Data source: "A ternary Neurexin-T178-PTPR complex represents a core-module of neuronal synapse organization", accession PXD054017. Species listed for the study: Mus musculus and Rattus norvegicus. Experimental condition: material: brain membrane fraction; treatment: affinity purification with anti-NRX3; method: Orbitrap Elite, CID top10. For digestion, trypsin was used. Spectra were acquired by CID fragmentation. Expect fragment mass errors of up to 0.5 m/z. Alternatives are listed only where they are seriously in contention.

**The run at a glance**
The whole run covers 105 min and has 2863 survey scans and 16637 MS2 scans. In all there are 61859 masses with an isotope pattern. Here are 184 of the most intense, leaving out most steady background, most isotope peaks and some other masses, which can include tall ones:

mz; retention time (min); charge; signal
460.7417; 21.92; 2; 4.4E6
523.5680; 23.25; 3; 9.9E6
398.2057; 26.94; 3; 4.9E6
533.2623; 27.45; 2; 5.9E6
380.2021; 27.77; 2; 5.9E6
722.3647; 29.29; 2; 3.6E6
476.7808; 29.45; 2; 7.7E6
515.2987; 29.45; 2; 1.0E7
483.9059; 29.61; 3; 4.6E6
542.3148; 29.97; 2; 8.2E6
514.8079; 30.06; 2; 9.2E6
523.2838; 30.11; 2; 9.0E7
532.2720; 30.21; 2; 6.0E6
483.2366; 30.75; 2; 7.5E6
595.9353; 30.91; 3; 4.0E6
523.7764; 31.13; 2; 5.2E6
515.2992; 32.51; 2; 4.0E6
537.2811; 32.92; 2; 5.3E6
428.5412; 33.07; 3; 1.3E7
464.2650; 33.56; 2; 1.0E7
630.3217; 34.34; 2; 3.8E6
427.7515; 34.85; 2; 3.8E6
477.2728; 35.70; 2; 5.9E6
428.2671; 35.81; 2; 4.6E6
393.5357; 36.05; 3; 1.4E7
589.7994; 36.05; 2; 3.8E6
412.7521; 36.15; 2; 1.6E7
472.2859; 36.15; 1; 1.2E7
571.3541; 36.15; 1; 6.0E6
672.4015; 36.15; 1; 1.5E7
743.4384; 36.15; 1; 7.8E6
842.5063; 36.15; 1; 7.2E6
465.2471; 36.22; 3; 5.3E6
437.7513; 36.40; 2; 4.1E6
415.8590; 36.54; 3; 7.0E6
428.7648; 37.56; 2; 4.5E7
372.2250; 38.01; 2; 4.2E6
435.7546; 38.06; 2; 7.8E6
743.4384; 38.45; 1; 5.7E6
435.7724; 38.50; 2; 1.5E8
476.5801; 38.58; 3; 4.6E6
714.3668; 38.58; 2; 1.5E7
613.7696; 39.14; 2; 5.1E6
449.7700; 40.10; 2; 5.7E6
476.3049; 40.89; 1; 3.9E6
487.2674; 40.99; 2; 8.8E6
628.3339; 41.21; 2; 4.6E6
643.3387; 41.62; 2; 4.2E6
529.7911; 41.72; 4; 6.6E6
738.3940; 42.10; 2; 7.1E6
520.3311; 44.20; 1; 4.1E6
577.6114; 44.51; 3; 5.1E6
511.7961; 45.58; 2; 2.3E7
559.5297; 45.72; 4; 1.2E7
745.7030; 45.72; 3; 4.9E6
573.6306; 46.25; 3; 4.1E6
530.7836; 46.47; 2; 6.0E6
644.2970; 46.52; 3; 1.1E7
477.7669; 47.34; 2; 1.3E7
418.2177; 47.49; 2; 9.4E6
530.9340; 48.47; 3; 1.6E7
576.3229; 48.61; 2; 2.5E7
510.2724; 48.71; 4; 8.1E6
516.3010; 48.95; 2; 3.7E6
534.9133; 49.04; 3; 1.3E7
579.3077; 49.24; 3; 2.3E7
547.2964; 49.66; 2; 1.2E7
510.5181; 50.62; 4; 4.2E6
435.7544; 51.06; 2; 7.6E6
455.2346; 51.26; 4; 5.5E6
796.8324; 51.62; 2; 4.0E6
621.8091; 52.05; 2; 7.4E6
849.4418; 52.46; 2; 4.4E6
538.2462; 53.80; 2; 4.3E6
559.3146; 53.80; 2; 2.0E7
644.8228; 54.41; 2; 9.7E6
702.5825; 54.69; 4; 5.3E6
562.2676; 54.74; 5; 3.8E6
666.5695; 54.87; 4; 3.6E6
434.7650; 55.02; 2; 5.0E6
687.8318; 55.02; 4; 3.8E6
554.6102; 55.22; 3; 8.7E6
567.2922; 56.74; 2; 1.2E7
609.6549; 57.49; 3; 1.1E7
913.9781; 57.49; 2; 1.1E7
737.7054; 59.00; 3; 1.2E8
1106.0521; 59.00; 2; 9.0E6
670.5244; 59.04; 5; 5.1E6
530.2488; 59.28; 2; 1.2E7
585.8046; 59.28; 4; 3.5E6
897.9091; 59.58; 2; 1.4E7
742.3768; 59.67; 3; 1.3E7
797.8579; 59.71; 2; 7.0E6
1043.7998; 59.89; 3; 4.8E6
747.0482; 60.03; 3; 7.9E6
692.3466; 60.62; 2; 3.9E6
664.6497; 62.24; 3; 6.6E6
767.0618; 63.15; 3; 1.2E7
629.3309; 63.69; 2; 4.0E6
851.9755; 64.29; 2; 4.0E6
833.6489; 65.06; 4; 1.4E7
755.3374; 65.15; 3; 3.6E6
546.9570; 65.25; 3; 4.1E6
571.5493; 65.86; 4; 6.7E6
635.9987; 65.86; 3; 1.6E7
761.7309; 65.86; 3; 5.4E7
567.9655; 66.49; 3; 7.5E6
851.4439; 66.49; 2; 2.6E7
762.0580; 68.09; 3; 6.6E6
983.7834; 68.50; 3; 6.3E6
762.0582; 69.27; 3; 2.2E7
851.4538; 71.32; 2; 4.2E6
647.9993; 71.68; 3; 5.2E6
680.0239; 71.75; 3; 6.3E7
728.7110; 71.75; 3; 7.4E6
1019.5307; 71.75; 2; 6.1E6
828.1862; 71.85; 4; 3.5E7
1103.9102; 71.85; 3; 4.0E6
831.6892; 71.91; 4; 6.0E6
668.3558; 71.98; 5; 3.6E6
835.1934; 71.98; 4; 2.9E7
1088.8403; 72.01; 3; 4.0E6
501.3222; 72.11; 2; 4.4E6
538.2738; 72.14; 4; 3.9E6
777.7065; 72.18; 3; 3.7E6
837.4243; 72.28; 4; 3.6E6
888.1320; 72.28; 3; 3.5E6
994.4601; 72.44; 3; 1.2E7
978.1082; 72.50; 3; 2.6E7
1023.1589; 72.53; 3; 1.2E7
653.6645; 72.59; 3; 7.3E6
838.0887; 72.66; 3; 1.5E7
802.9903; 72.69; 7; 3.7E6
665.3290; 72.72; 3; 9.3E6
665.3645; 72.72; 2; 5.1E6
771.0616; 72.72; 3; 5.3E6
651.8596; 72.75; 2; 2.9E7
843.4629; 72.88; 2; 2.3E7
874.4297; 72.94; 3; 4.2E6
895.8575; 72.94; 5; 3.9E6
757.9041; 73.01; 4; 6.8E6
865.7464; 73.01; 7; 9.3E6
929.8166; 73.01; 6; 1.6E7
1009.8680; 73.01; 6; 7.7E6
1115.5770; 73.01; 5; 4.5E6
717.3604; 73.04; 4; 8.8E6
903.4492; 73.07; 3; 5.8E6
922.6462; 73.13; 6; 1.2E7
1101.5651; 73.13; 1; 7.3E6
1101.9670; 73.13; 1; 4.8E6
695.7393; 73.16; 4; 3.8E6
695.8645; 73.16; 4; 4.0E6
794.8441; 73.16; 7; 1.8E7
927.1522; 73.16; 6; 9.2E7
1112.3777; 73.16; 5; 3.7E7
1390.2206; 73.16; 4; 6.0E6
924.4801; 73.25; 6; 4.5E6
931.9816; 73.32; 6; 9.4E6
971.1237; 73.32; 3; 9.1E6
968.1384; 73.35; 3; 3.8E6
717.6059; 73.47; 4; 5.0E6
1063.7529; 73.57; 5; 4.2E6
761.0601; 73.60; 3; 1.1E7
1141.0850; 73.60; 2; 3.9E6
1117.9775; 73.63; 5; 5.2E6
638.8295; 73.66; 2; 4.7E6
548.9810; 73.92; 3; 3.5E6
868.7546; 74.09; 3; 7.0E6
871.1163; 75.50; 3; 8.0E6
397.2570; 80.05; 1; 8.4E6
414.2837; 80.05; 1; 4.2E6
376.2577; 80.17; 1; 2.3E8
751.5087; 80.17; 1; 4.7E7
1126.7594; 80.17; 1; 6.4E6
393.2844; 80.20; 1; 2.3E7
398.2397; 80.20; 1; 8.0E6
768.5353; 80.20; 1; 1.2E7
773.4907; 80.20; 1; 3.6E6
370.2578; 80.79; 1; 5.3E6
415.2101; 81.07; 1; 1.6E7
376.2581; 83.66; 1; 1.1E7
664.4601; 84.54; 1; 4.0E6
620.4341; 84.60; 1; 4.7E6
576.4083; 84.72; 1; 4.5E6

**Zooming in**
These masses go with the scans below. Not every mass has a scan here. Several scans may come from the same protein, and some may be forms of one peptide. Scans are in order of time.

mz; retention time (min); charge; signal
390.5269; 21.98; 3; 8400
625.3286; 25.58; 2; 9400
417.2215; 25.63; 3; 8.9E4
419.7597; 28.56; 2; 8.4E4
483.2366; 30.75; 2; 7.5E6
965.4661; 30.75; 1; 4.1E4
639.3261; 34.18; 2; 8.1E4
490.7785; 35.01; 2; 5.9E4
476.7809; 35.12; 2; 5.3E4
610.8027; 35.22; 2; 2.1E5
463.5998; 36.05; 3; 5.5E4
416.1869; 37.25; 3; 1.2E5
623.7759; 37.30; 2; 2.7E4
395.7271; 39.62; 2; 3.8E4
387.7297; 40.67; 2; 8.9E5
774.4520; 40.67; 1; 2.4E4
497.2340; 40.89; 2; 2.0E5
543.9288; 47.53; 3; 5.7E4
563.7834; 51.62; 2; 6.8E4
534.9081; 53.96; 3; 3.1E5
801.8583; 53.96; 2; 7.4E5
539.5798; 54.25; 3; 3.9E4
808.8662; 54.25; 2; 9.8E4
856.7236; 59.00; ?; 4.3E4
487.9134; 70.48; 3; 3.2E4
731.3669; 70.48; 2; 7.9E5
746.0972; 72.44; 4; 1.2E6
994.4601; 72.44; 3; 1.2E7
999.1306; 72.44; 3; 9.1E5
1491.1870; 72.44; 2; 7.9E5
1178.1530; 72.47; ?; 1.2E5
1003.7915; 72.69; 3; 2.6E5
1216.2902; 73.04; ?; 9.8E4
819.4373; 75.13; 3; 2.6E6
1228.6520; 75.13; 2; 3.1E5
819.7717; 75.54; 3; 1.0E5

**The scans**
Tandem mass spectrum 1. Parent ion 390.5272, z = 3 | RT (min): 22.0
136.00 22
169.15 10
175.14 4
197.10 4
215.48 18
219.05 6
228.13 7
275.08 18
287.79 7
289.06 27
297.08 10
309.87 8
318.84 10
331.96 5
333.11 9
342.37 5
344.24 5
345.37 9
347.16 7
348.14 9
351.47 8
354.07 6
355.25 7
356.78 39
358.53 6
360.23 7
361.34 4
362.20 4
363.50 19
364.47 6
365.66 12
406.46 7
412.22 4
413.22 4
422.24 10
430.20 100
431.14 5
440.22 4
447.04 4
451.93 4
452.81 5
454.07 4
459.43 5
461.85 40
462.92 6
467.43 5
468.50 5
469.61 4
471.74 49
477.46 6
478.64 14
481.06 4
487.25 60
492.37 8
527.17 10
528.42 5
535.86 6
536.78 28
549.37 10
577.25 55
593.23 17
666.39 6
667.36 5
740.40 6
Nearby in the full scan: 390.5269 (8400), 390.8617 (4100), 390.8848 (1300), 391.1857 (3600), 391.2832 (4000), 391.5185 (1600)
Peptide: PVNEHYPTGR [high]
Annotation: 430.20 = y4 | 487.25 = y8^2 | 577.25 = b5 | 356.78 = y6-H2O^2 | 536.78 = y9^2 | 289.06 = b5^2 | 136.00 = imm(Y) | 215.48 = y4^2 | 593.23 = y5 | 365.66 = y6^2 | 297.08 = y5^2 | 422.24 = b4-H2O | 169.15 = a2 | 333.11 = y3 | 740.40 = b6 | 431.14 = y4 isotope | 440.22 = b4 | 175.14 = y1 | 197.10 = b2

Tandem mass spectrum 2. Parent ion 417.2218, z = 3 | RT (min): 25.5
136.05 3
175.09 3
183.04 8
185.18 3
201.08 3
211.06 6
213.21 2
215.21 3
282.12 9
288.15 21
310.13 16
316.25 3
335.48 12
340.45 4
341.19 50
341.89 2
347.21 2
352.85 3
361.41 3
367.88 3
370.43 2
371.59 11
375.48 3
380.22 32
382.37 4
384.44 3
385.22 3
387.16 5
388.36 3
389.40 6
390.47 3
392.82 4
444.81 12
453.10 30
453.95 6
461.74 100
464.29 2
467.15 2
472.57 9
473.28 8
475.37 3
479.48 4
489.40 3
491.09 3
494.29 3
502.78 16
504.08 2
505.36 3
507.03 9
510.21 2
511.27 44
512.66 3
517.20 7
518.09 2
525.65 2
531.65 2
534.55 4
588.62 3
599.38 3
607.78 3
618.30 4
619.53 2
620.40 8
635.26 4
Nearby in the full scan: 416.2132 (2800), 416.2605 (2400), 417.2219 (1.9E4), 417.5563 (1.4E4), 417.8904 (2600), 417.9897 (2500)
Peptide: EVVYKNNDIR [high]
Annotation: 461.74 = y7^2 | 341.19 = y8^3 | 511.27 = y8^2 | 380.22 = y6^2 | 288.15 = y2 | 310.13 = b5^2 or b3-H2O | 517.20 = y4 | 175.09 = y1 | 136.05 = imm(Y) | 518.09 = y4 isotope

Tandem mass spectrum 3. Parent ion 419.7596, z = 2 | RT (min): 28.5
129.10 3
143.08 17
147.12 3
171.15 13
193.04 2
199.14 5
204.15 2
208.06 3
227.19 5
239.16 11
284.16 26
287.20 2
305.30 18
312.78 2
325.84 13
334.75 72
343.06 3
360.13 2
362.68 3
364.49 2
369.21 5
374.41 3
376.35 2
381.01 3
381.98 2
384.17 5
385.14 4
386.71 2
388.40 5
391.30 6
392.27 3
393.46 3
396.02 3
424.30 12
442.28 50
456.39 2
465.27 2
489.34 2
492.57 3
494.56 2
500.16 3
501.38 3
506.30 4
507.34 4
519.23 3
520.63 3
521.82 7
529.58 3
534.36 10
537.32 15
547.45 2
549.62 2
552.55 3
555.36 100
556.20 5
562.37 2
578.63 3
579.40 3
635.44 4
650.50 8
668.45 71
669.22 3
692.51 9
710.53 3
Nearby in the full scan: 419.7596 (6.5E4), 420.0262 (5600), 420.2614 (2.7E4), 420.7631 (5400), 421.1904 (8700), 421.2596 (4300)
Peptide: GLILHTGK [high]
Annotation: 555.36 = y5 | 334.75 = y6^2 | 668.45 = y6 | 442.28 = y4 | 284.16 = b3 | 305.30 = y3 | 143.08 = a2 | 537.32 = y5-H2O | 171.15 = b2 | 325.84 = y6-H2O^2 | 424.30 = y4-H2O | 534.36 = b5 | 692.51 = b7 | 650.50 = y6-H2O | 556.20 = y5 isotope | 635.44 = b6 | 147.12 = y1 | 129.10 = y1-H2O | 287.20 = y3-H2O | 204.15 = y2

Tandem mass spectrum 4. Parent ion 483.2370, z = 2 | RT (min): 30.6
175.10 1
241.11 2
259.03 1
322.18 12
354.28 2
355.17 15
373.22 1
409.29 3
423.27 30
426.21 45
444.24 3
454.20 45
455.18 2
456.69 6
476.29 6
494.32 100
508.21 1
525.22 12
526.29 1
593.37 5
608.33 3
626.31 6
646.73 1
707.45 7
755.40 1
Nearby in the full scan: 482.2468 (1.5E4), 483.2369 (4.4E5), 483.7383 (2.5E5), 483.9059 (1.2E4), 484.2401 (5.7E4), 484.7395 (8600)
Peptide: EENVATFR [high]
Annotation: 494.32 = y4 | 454.20 = b4-H2O | 423.27 = y3 | 355.17 = b3-H2O | 322.18 = y2 | 525.22 = b5-H2O | 707.45 = y6 | 626.31 = b6-H2O | 476.29 = y4-H2O | 593.37 = y5 | 444.24 = a4 | 241.11 = b2-H2O | 175.10 = y1

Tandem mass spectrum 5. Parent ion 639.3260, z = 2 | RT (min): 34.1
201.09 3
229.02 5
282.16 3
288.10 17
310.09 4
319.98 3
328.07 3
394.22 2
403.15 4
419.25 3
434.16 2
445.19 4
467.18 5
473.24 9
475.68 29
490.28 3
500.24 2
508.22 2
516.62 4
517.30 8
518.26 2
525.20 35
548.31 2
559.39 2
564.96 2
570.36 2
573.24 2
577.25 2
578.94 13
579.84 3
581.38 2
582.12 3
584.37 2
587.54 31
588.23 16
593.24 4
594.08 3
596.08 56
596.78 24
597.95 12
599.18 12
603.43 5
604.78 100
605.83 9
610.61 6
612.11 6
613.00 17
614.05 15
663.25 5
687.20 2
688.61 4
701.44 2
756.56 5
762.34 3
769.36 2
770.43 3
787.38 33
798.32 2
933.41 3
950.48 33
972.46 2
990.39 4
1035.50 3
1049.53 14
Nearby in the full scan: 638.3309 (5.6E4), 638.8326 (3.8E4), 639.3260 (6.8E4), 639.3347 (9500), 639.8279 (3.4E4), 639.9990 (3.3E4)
Compared with scan 2, this peptide measures about 27.99 Da heavier. Shared peaks include scan 2's y2 and y4. Shifted by that mass, divided by the ion's charge: scan 2's y7^2 to 475.68, y8^2 to 525.20.
Peptide: EVVYK(+27.99)NNDIR [fairly high]
Annotation: 525.20 = y8^2 | 787.38 = y6 | 950.48 = y7 | 475.68 = y7^2 | 288.10 = y2 | 1049.53 = y8 | 473.24 = b4-H2O | 517.30 = y4 | 229.02 = b2 | 310.09 = b3-H2O | 990.39 = b8 | 403.15 = y3 | 328.07 = b3 | 770.43 = y6-NH3 | 933.41 = y7-NH3 | 201.09 = a2 | 500.24 = y4-NH3 | 972.46 = b8-H2O | 518.26 = y4 isotope | 769.36 = y6-H2O

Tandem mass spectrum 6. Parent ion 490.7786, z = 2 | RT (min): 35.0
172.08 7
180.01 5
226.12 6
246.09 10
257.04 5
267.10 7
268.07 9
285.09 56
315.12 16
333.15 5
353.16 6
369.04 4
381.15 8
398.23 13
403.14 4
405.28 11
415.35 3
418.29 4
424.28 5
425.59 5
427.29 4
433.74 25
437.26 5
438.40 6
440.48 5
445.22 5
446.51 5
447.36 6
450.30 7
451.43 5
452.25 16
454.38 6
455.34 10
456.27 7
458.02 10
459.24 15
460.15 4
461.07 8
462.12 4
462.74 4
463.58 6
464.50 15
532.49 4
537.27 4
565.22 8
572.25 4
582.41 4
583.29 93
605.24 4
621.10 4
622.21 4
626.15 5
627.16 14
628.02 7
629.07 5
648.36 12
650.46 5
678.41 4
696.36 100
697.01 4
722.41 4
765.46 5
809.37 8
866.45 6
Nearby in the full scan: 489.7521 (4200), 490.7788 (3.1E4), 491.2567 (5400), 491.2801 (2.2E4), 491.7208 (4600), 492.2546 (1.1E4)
Peptide: NGLILHT(+27.99)GK [medium] or NGLILHTGK(+27.99) [very low]
Positional isomers that this scan does not fully resolve.
Annotation (first sequence): 696.36 = y6 | 583.29 = y5 | 285.09 = b3 | 433.74 = y8^2 | 315.12 = y3-H2O | 452.25 = y4-H2O | 398.23 = b4 | 648.36 = b6 | 405.28 = y7^2 | 268.07 = b3-NH3 | 565.22 = y5-H2O | 809.37 = y7 | 381.15 = b4-NH3 | 267.10 = b3-H2O | 172.08 = b2 | 866.45 = y8 | 333.15 = y3 | 678.41 = y6-H2O

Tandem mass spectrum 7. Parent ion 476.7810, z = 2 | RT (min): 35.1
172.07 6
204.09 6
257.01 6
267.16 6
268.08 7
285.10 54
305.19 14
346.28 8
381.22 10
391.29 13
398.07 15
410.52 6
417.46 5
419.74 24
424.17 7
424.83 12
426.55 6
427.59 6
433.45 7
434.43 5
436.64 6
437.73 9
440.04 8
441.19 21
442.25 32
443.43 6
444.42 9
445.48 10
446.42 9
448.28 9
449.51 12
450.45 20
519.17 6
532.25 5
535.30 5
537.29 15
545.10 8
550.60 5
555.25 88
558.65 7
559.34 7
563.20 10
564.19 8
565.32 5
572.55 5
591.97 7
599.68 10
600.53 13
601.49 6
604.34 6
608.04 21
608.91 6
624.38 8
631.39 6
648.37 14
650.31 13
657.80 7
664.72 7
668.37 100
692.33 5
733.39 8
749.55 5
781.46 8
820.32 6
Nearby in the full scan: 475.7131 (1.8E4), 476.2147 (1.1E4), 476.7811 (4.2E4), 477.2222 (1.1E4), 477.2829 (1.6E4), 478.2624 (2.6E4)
Relative to scan 3, the neutral mass is about 114.04 Da heavier. Shared peaks include scan 3's y2, y3, y4, y5 and y6. Moved by the same mass, divided by the ion's charge: scan 3's b2 to 285.10 (b3 here), b3 to 398.07 (b4 here), b5 to 648.37 (b6 here), y6^2 to 391.29 (y7^2 here).
Peptide: NGLILHTGK [high]
Annotation: 668.37 = y6 | 555.25 = y5 | 285.10 = b3 | 442.25 = y4 | 419.74 = y8^2 | 537.29 = y5-H2O | 398.07 = b4 | 648.37 = b6 | 305.19 = y3 | 391.29 = y7^2 | 381.22 = b4-NH3 | 781.46 = y7 | 424.17 = y4-H2O | 268.08 = b3-NH3 | 443.43 = y4 isotope | 631.39 = b6-NH3 | 172.07 = b2 | 267.16 = b3-H2O | 204.09 = y2

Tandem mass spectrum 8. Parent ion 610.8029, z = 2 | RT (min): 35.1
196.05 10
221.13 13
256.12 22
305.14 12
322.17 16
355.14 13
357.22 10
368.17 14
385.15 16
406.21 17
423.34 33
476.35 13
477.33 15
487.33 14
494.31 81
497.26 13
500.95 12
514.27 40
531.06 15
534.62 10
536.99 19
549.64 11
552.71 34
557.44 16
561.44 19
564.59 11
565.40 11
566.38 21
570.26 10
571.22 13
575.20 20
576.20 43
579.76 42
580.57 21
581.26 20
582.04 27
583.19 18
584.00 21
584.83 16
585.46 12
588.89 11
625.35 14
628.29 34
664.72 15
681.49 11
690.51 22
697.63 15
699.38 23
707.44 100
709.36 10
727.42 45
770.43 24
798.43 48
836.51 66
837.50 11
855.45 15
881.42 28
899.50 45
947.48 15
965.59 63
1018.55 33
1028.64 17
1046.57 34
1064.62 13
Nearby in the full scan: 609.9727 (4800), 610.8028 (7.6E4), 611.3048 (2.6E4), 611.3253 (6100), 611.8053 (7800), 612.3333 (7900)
Relative to scan 4, the neutral mass is about 255.13 Da heavier. The peaks in common include scan 4's y2, y3, y4 and y6.
Peptide: (+27.99)-AREENVATFR [fairly high]
Annotation: 707.44 = y6 | 494.31 = y4 | 836.51 = y7 | 965.59 = y8 | 798.43 = b7 | 899.50 = b8 | 727.42 = b6 | 514.27 = b4 | 1046.57 = b9 | 628.29 = b5 | 423.34 = y3 | 881.42 = b8-H2O | 770.43 = a7 | 699.38 = a6 | 256.12 = b2 | 561.44 = y9^2 | 322.17 = y2 | 385.15 = b3 | 477.33 = y4-NH3 | 947.48 = y8-H2O | 368.17 = b3-NH3 | 476.35 = y4-H2O | 497.26 = b4-NH3 | 837.50 = y7 isotope | 709.36 = b6-H2O | 357.22 = a3

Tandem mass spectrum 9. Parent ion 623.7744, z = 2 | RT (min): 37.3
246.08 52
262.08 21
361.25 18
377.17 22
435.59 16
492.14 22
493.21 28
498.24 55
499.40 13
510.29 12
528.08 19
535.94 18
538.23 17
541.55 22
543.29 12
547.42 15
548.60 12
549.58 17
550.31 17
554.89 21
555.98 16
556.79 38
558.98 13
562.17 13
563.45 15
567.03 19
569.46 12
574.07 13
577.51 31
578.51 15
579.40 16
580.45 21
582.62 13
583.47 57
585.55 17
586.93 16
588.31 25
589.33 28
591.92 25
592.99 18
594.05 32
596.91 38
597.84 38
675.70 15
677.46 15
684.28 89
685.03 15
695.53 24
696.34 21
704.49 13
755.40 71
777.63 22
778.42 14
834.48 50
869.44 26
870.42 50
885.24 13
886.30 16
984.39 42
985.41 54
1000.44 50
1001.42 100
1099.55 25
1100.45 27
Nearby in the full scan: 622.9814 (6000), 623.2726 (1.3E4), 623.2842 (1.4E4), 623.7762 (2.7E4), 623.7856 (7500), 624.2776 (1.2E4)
Peptide: FNDN(+0.98)AWHDVK [high]
Annotation: 1001.42 = b8 | 684.28 = y5 | 755.40 = y6 | 498.24 = y4 | 985.41 = y8 | 246.08 = y2 | 870.42 = y7 | 493.21 = y8^2 | 1100.45 = b9 | 1099.55 = y9 | 492.14 = b4 | 377.17 = b3 | 262.08 = b2 | 361.25 = y3 | 550.31 = y9^2 | 886.30 = b7 | 499.40 = y4 isotope

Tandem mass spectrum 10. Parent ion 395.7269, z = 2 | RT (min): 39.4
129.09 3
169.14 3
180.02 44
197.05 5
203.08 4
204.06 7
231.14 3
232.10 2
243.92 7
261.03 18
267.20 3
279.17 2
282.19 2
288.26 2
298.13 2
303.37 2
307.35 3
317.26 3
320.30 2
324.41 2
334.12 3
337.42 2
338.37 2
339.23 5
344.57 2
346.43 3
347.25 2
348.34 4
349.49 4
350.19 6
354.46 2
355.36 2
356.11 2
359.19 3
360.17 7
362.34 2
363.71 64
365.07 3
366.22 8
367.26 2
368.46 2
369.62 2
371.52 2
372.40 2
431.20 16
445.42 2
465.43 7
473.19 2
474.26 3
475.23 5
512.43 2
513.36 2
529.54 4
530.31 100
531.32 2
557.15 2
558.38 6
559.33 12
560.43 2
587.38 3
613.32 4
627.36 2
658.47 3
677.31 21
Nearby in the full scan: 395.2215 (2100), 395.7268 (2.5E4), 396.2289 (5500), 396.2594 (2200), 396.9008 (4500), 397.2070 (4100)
Peptide: LM(+15.99)VNLGK [high]
Annotation: 530.31 = y5 | 677.31 = y6 | 261.03 = b2 | 431.20 = y4 | 559.33 = a5 | 360.17 = b3 | 204.06 = y2 | 587.38 = b5 | 317.26 = y3 | 474.26 = b4 | 129.09 = y1-H2O | 531.32 = y5 isotope

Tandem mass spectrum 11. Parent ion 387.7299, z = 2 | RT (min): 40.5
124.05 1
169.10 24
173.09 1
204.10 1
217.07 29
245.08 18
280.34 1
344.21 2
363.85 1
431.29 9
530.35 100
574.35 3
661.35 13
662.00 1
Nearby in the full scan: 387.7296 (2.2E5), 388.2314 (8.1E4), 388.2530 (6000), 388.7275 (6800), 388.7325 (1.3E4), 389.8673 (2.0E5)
Compared with scan 10, the neutral mass is about 15.99 Da lighter. Recurring here: scan 10's y2, y4 and y5. Moved by the same mass: scan 10's b2 to 245.08, b3 to 344.21, y6 to 661.35.
Peptide: LMVNLGK [high]
Annotation: 530.35 = y5 | 217.07 = a2 | 245.08 = b2 | 661.35 = y6 | 431.29 = y4 | 344.21 = b3 | 204.10 = y2

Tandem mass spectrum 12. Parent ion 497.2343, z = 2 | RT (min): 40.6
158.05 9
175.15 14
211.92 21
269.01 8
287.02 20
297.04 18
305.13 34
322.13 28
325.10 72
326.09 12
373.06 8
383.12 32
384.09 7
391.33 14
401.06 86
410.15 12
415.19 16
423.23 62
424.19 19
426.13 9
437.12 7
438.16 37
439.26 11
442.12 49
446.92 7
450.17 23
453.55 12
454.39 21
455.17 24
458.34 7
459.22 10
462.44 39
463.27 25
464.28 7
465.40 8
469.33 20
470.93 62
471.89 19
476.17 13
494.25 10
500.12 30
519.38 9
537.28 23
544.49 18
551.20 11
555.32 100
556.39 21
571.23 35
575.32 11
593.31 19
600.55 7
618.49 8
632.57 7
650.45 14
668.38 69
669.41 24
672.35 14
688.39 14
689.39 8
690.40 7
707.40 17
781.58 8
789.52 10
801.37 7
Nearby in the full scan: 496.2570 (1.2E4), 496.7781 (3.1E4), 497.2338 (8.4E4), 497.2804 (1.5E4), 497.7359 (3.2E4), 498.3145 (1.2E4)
Relative to scan 4, this peptide measures about 27.99 Da heavier. The peaks in common include scan 4's y1, y2, y3, y4, y5 and y6.
Peptide: (+27.99)-EENVATFR [fairly high]
Annotation: 401.06 = b3 | 423.23 = y3 | 571.23 = b5 | 305.13 = y2-NH3 | 383.12 = b3-H2O | 500.12 = b4 | 322.13 = y2 | 287.02 = b2 | 424.19 = y3 isotope | 593.31 = y5 | 707.40 = y6 | 175.15 = y1 | 672.35 = b6 | 476.17 = y4-H2O | 575.32 = y5-H2O | 494.25 = y4 | 158.05 = b1 or y1-NH3 | 269.01 = b2-H2O | 373.06 = a3 | 801.37 = b7-H2O

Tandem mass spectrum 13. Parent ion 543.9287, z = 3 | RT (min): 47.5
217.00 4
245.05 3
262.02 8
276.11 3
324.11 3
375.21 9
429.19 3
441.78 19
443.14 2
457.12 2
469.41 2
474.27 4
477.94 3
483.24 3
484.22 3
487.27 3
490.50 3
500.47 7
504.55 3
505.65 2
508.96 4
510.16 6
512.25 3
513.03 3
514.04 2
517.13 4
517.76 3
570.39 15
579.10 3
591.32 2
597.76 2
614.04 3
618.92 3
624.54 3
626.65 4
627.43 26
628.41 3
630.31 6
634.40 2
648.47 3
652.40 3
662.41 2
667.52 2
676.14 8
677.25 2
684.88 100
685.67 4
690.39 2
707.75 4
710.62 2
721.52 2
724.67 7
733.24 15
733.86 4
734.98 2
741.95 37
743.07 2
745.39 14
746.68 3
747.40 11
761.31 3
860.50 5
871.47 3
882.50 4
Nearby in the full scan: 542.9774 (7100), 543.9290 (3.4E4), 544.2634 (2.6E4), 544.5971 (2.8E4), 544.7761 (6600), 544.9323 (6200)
Compared with scan 9, the neutral mass is about 383.23 Da heavier. Recurring here: that scan's b2. Shifted by that mass, divided by the ion's charge: that scan's y8^2 to 684.88 (y11^2 here), y9^2 to 741.95 (y12^2 here).
Peptide: FNDNAWHDVK(+27.99)VTR [medium]
Annotation: 684.88 = y11^2 | 741.95 = y12^2 | 627.43 = y10^2 | 441.78 = y7^2 | 733.24 = y12-NH3^2 or y12-H2O^2 | 570.39 = y9^2 | 745.39 = y6 | 375.21 = y3 | 676.14 = y11-H2O^2 or y11-NH3^2 | 262.02 = b2 | 630.31 = y5 | 882.50 = y7 | 276.11 = y2 | 245.05 = b2-NH3 | 443.14 = b7^2

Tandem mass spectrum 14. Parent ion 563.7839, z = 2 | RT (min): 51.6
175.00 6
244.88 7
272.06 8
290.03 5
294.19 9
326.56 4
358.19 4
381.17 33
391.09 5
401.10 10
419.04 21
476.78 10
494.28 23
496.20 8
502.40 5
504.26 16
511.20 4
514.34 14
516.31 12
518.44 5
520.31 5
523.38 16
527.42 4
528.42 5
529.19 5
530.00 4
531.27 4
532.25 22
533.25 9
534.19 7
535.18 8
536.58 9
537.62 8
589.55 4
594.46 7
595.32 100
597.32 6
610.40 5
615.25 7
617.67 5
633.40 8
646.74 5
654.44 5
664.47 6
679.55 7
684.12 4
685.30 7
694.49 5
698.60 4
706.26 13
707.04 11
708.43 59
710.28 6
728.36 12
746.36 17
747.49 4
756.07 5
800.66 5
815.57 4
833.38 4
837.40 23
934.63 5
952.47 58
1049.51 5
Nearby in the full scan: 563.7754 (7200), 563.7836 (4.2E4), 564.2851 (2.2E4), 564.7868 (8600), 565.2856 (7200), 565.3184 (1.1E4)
Peptide: SSDEITLSFK [high]
Annotation: 595.32 = y5 | 708.43 = y6 | 952.47 = y8 | 381.17 = y3 | 494.28 = y4 | 837.40 = y7 | 532.25 = b5 | 419.04 = b4 | 746.36 = b7 | 514.34 = b5-H2O | 728.36 = b7-H2O | 476.78 = y8^2 | 401.10 = b4-H2O | 294.19 = y2 | 533.25 = b5 isotope | 633.40 = b6 | 272.06 = b3-H2O | 615.25 = b6-H2O | 175.00 = b2 | 391.09 = a4 | 290.03 = b3 | 520.31 = y9^2 | 747.49 = b7 isotope | 833.38 = b8

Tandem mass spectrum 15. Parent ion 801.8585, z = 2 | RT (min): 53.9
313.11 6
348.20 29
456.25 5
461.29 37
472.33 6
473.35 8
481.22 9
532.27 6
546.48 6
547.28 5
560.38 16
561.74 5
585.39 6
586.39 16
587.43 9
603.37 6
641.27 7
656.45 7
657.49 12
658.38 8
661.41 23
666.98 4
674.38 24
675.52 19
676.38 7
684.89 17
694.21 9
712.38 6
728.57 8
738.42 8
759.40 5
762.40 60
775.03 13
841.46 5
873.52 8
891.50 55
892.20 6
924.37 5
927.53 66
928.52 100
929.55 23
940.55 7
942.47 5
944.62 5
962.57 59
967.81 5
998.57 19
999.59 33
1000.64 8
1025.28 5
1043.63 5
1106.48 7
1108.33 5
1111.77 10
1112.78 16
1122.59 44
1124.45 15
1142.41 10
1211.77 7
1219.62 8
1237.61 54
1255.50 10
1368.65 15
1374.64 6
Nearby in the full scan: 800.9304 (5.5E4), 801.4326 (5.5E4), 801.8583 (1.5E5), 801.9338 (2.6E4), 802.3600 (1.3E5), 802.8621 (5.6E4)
Peptide: FSMDC(+57.02)AETTVLSNK [high]
Annotation: 762.40 = y7 | 962.57 = y9 | 891.50 = y8 | 1237.61 = y11 | 1122.59 = y10 | 461.29 = y4 | 348.20 = y3 or b3-H2O | 661.41 = y6 | 684.89 = y12^2 | 560.38 = y5 | 1124.45 = b10-H2O | 1368.65 = y12 | 1255.50 = b11 | 1142.41 = b10 | 694.21 = b6-H2O | 481.22 = b4 | 873.52 = y8-H2O | 728.57 = y13^2 | 1219.62 = y11-H2O | 641.27 = b5 | 712.38 = b6 | 561.74 = y10^2 | 841.46 = b7 | 924.37 = b8-H2O | 942.47 = b8 | 944.62 = y9-H2O

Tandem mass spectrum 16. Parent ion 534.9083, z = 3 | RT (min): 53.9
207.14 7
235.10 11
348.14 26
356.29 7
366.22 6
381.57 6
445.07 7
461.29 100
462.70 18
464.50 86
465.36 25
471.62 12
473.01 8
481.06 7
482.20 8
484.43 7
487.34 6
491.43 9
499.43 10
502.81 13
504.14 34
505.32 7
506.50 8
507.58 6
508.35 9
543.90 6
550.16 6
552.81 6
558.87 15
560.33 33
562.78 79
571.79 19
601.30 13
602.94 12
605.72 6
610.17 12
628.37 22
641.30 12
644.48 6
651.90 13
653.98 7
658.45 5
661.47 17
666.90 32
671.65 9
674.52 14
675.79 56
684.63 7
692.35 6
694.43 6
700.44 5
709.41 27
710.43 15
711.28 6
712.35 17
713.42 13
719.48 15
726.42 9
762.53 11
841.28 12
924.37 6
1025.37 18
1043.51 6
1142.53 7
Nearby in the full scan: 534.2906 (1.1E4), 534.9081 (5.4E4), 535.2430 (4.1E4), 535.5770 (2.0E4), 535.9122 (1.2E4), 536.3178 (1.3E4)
The same neutral mass as scan 15, at another charge and at about the same time. Shared peaks include that scan's b5, b6, b7, b10, y4, y5, y6 and y7.
Peptide: FSMDC(+57.02)AETTVLSNK [high]
Annotation: 461.29 = y4 | 562.78 = b10-H2O^2 | 675.79 = y12-H2O^2 | 560.33 = y5 | 348.14 = y3 | 628.37 = b11^2 | 571.79 = b10^2 | 462.70 = b8-H2O^2 | 1025.37 = b9-H2O | 712.35 = b6 | 661.47 = y6 | 471.62 = b8^2 | 641.30 = b5 | 841.28 = b7 | 762.53 = y7 | 235.10 = b2 | 671.65 = b12^2 | 473.01 = y9-H2O^2 | 207.14 = a2 | 1142.53 = b10 | 481.06 = b4 | 1043.51 = b9 | 924.37 = b8-H2O | 552.81 = y10-H2O^2 | 366.22 = b3

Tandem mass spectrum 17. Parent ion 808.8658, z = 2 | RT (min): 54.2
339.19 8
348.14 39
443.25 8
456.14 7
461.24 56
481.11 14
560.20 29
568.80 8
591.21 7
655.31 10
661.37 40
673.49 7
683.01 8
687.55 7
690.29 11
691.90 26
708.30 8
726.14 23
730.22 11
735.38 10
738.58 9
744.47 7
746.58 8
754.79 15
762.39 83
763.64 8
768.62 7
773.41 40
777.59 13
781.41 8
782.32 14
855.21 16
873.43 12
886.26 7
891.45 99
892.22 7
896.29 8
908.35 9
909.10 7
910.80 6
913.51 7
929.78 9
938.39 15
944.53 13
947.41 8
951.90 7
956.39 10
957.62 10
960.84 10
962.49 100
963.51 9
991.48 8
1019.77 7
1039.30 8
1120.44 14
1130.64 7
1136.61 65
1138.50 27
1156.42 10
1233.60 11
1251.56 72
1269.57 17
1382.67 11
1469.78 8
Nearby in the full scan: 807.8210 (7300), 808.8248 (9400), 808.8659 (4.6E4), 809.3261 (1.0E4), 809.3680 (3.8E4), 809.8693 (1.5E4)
Relative to scan 16, the neutral mass is about 14.01 Da heavier. Shared peaks include that scan's b4, y3, y4, y5, y6 and y7. Shifted by that mass: that scan's b5 to 655.31, b6 to 726.14, b7 to 855.21, b10 to 1156.42.
Peptide: FSMDC(+71.04)AETTVLSNK [fairly high]
Annotation: 962.49 = y9 | 891.45 = y8 | 762.39 = y7 | 1251.56 = y11 | 1136.61 = y10 | 461.24 = y4 | 661.37 = y6 | 348.14 = y3 | 560.20 = y5 | 1138.50 = b10-H2O | 691.90 = y12^2 | 726.14 = b6 | 1269.57 = b11 | 855.21 = b7 | 938.39 = b8-H2O | 481.11 = b4 | 944.53 = y9-H2O | 873.43 = y8-H2O | 1233.60 = y11-H2O | 1382.67 = y12 | 1156.42 = b10 | 735.38 = y13^2 | 655.31 = b5 | 956.39 = b8 | 963.51 = y9 isotope | 683.01 = y12-H2O^2 | 1039.30 = b9-H2O | 1469.78 = y13 | 708.30 = b6-H2O | 568.80 = y10^2 | 443.25 = y4-H2O | 744.47 = y7-H2O

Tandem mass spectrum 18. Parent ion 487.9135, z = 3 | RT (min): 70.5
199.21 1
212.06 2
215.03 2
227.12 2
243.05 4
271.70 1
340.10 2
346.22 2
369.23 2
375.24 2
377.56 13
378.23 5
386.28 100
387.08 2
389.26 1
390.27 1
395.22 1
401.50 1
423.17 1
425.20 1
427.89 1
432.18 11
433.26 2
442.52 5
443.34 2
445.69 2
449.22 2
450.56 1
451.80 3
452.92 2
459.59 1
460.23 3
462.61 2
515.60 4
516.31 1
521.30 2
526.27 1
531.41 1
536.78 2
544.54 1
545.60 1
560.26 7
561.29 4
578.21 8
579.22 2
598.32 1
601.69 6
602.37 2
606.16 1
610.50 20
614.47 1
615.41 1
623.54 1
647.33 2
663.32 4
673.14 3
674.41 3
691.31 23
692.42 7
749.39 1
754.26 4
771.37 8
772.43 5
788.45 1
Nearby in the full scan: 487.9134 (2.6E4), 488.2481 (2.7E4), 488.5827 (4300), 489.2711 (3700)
Peptide: LEFMGLPNQWAR [high]
Annotation: 386.28 = y6^2 | 691.31 = b6 | 610.50 = y10^2 | 377.56 = y6-NH3^2 or y6-H2O^2 | 432.18 = y3 | 578.21 = b5 | 771.37 = y6 | 692.42 = b6 isotope | 772.43 = y6 isotope | 243.05 = b2 | 674.41 = y5 | 451.80 = b8^2 | 579.22 = b5 isotope | 536.78 = y9^2 | 521.30 = b4 | 433.26 = y3 isotope

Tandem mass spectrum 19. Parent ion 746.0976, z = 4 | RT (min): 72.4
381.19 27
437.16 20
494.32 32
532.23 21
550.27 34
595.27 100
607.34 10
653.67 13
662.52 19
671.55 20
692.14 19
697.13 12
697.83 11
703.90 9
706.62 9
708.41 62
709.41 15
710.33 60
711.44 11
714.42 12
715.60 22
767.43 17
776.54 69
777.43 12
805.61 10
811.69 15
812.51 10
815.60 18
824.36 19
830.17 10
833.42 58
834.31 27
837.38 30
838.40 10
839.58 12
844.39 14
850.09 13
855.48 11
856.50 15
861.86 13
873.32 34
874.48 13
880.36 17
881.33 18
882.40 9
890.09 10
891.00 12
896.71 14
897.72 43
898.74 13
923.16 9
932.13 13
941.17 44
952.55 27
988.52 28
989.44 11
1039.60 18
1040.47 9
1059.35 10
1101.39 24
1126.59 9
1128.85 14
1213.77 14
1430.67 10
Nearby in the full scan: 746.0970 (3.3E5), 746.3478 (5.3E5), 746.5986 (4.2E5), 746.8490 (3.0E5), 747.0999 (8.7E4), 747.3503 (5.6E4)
Against scan 14, the neutral mass is about 1854.81 Da heavier. Recurring here: scan 14's y3, y4, y5, y6, y7 and y8.
Peptide: GSEYLC(+57.02)YDLSQNPIQSSSDEITLSFK [high]
Annotation: 595.27 = y5 | 776.54 = y14^2 | 708.41 = y6 | 710.33 = b6 | 833.42 = y15^2 | 941.17 = y17^2 | 897.72 = y16^2 | 873.32 = b7 | 550.27 = b5 | 494.32 = y4 | 837.38 = y7 | 988.52 = b8 or y18-H2O^2 | 381.19 = y3 | 952.55 = y8 | 1101.39 = b9 | 532.23 = b5-H2O | 671.55 = y12^2 | 437.16 = b4 | 1039.60 = y9 | 709.41 = y6 isotope | 932.13 = y17-H2O^2 | 874.48 = b7 isotope | 711.44 = b6 isotope | 607.34 = y11^2 | 838.40 = y7 isotope | 1430.67 = b12 | 1040.47 = y9 isotope | 1126.59 = y10

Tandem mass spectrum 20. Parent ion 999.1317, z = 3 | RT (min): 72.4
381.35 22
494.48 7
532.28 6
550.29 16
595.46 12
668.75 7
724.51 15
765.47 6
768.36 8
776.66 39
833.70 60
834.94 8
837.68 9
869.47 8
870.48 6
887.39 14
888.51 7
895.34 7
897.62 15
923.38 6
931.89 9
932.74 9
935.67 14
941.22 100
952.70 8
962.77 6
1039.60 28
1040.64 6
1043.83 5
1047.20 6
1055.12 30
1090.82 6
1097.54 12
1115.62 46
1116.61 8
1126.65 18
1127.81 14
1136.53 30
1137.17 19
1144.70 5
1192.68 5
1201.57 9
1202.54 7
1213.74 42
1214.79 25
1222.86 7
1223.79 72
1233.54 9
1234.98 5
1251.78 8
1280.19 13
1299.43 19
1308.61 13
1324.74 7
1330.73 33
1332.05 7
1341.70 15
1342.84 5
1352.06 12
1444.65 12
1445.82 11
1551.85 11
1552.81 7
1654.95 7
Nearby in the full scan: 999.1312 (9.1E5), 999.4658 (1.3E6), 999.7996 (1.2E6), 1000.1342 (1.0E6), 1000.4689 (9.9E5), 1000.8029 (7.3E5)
Against scan 19, the neutral mass is about 14.01 Da heavier. Shared peaks include scan 19's y7, y8, y9, y10, y14^2, y15^2, y16^2 and y17^2. Moved by the same mass: that scan's b6 to 724.51, b7 to 887.39, b9 to 1115.62, b12 to 1444.65.
Peptide: GSEYLC(+71.04)YDLSQNPIQSSSDEITLSFK [fairly high]
Annotation: 941.22 = y17^2 | 1223.79 = y21^2 | 833.70 = y15^2 | 1115.62 = b9 | 1213.74 = y11 | 776.66 = y14^2 | 1330.73 = b11 | 1136.53 = y20^2 | 1055.12 = y19^2 | 1039.60 = y9 | 1214.79 = y11 isotope | 381.35 = y3 | 1299.43 = b23-H2O^2 | 1126.65 = y10 | 550.29 = b5 | 1341.70 = y12 | 897.62 = y16^2 | 724.51 = b6 | 1127.81 = y10 isotope | 887.39 = b7 | 935.67 = b16^2 | 1280.19 = y22^2 | 595.46 = y5 | 1444.65 = b12 | 1352.06 = b24^2 | 1097.54 = b9-H2O | 1445.82 = b12 isotope | 1551.85 = y14 | 837.68 = y7 | 1116.61 = b9 isotope | 869.47 = b7-H2O | 1251.78 = b22^2 | 952.70 = y8 | 494.48 = y4 | 1324.74 = y12-NH3 | 1552.81 = y14 isotope | 1654.95 = b14 | 532.28 = b5-H2O | 1040.64 = y9 isotope | 1144.70 = b20^2

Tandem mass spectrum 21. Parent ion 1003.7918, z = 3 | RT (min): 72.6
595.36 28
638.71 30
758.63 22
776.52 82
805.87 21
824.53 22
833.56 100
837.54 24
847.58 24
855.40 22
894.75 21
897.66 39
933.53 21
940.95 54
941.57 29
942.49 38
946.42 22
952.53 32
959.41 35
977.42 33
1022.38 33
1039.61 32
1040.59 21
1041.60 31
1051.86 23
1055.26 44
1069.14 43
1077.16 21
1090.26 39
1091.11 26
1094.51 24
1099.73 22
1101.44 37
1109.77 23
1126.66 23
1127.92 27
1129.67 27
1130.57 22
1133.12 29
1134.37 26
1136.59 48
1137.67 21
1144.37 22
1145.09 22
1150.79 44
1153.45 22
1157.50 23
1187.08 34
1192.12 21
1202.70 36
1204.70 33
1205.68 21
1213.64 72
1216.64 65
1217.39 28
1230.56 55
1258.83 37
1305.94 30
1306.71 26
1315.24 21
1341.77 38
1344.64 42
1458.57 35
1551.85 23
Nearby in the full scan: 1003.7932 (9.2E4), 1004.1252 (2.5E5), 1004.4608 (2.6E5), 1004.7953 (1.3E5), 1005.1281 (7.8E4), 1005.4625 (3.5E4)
Peptide: GSEYLC(+57.02)YDLS(+27.99)QNPIQSSSDEITLSFK [low] or GS(+27.99)EYLC(+57.02)YDLSQNPIQSSSDEITLSFK [very low] or (+27.99)-GSEYLC(+57.02)YDLSQNPIQSSSDEITLSFK [very low]
Positional isomers that this scan does not fully resolve.
Annotation (first sequence): 833.56 = y15^2 | 776.52 = y14^2 | 1213.64 = y11 | 1216.64 = b10 | 1230.56 = y21^2 | 1150.79 = y20^2 | 1069.14 = y19^2 | 1344.64 = b11 | 897.66 = y16^2 | 1341.77 = y12 | 942.49 = b16^2 | 1101.44 = b9 | 1258.83 = b22^2 | 1458.57 = b12 | 1039.61 = y9 | 952.53 = y8 | 595.36 = y5 | 837.54 = y7 | 1551.85 = y14 | 1126.66 = y10 | 855.40 = b7-H2O | 824.53 = y15-H2O^2 | 1315.24 = b23^2 | 1040.59 = y9 isotope | 933.53 = b16-H2O^2

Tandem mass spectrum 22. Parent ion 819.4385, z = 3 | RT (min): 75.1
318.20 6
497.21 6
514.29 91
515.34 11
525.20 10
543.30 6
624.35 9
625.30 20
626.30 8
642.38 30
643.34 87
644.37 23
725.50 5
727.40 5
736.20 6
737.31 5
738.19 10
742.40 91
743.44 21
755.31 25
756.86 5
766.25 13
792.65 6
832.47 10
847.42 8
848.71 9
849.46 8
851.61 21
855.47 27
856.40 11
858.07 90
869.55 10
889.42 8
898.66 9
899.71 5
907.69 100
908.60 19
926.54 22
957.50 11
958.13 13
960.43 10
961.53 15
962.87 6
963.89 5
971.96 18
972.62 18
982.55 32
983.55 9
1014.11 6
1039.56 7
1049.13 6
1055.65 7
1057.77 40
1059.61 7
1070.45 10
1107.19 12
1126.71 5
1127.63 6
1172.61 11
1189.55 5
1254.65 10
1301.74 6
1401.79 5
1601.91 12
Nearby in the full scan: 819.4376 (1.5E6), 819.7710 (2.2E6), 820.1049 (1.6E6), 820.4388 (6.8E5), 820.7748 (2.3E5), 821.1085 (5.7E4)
Peptide: DGAVSLVINLGSGAFEAIVEPVNGK [high]
Annotation: 907.69 = b19^2 | 742.40 = y7 | 514.29 = y5 | 858.07 = b18^2 | 643.34 = y6 | 1057.77 = y21^2 | 982.55 = b10 | 642.38 = b7 | 855.47 = y8 | 755.31 = b8 | 644.37 = y6 isotope | 926.54 = y9 | 851.61 = y17^2 | 743.44 = y7 isotope | 625.30 = y6-H2O | 971.96 = b20^2 | 766.25 = b16^2 | 1107.19 = y22^2 | 1601.91 = b17 | 957.50 = y19^2 | 515.34 = y5 isotope | 856.40 = y8 isotope | 738.19 = y15^2 | 1254.65 = b14 | 1070.45 = b22^2 | 869.55 = b9 | 525.20 = b6-H2O | 983.55 = b10 isotope | 624.35 = b7-H2O | 898.66 = b19-H2O^2 | 1055.65 = y10 | 1039.56 = b11 | 1014.11 = y20^2 | 792.65 = b17-H2O^2 | 318.20 = y3 | 543.30 = b6 | 497.21 = y5-NH3 | 1401.79 = b15 | 725.50 = y7-NH3 | 727.40 = a8 | 756.86 = b16-H2O^2 | 1126.71 = b12

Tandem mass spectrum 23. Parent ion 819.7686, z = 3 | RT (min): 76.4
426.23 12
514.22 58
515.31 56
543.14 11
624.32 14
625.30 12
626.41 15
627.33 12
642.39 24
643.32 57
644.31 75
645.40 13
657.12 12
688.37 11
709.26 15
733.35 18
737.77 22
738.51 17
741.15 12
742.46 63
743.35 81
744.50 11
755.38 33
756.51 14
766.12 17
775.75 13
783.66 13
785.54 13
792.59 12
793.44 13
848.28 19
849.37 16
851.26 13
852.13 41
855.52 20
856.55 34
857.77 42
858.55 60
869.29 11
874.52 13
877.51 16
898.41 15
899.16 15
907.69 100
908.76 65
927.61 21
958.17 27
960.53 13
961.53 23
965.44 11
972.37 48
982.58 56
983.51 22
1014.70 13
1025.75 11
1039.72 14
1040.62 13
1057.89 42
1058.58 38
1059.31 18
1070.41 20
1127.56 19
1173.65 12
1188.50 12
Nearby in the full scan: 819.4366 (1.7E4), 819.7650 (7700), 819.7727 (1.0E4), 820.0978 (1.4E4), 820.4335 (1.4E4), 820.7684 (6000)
Against scan 22, this peptide measures about 0.99 Da heavier. The peaks in common include that scan's b8, b10, b16^2, b18^2, b19^2, b20^2, y15^2 and y21^2.
Peptide: DGAVSLVINLGSGAFEAIVEPVN(+0.98)GK [fairly high]
Annotation: 907.69 = b19^2 | 743.35 = y7 | 644.31 = y6 | 515.31 = y5 | 982.58 = b10 | 972.37 = b20^2 | 1057.89 = y21^2 | 857.77 = b18^2 | 852.13 = y17^2 | 856.55 = y8 | 755.38 = b8 | 958.17 = y19^2 | 642.39 = b7 | 983.51 = b10 isotope | 927.61 = y9 | 1127.56 = b23^2 | 738.51 = y15^2 | 766.12 = b16^2 | 756.51 = b8 isotope | 624.32 = b7-H2O | 1014.70 = y20^2 | 645.40 = y6 isotope | 792.59 = b17-H2O^2 | 744.50 = y7 isotope

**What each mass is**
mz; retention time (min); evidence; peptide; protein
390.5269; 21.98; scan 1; PVNEHYPTGR; a variant or close relative of Nrxn3
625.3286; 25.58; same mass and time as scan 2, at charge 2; EVVYKNNDIR; Nrxn3
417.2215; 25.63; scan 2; EVVYKNNDIR; Nrxn3
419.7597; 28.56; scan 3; GLILHTGK; Nrxn3
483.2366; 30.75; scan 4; EENVATFR; Nrxn3
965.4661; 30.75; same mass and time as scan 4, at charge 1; EENVATFR; Nrxn3
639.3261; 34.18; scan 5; EVVYK(+27.99)NNDIR; Nrxn3
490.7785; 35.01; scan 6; NGLILHT(+27.99)GK (site uncertain); Nrxn3
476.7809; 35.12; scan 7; NGLILHTGK; Nrxn3
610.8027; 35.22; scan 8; (+27.99)-AREENVATFR; Nrxn3
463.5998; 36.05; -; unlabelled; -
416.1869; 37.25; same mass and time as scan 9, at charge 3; FNDN(+0.98)AWHDVK; Nrxn3 (or a close relative)
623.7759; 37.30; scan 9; FNDN(+0.98)AWHDVK; Nrxn3 (or a close relative)
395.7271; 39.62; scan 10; LM(+15.99)VNLGK; a variant or close relative of Nrxn3
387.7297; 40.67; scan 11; LMVNLGK; a variant or close relative of Nrxn3
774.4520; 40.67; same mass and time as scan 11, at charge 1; LMVNLGK; a variant or close relative of Nrxn3
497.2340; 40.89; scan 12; (+27.99)-EENVATFR; Nrxn3
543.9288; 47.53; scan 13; FNDNAWHDVK(+27.99)VTR (uncertain); Nrxn3 (or a close relative), if the peptide is right
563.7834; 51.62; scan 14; SSDEITLSFK; Nrxn3 (or a close relative)
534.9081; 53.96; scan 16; FSMDC(+57.02)AETTVLSNK; Nrxn3
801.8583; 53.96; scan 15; FSMDC(+57.02)AETTVLSNK; Nrxn3
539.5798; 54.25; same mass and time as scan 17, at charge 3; FSMDC(+71.04)AETTVLSNK; Nrxn3
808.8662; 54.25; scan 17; FSMDC(+71.04)AETTVLSNK; Nrxn3
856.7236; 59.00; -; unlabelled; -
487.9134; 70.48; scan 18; LEFMGLPNQWAR; Nrxn3
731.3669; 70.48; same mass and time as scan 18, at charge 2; LEFMGLPNQWAR; Nrxn3
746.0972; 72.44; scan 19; GSEYLC(+57.02)YDLSQNPIQSSSDEITLSFK; Nrxn3
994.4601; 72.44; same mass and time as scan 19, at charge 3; GSEYLC(+57.02)YDLSQNPIQSSSDEITLSFK; Nrxn3
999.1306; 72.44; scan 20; GSEYLC(+71.04)YDLSQNPIQSSSDEITLSFK; Nrxn3
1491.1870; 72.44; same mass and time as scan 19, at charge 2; GSEYLC(+57.02)YDLSQNPIQSSSDEITLSFK; Nrxn3
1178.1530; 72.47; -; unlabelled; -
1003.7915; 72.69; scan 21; GSEYLC(+57.02)YDLS(+27.99)QNPIQSSSDEITLSFK (only a guess); Nrxn3, if the peptide is right
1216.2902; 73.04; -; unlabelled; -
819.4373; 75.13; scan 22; DGAVSLVINLGSGAFEAIVEPVNGK; Nrxn3
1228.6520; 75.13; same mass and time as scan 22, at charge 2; DGAVSLVINLGSGAFEAIVEPVNGK; Nrxn3
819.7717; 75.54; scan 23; DGAVSLVINLGSGAFEAIVEPVN(+0.98)GK; Nrxn3

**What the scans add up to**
- Scans 1, 2, 3, 4, 5, 6, 7, 8, 9, 10, 11, 12, 14, 15, 16, 17, 18, 19, 20, 22 and 23: 13 peptides of Neurexin-3 (Nrxn3, Q6P9K9) or of its close relatives. Scans 13 and 21 may belong here too.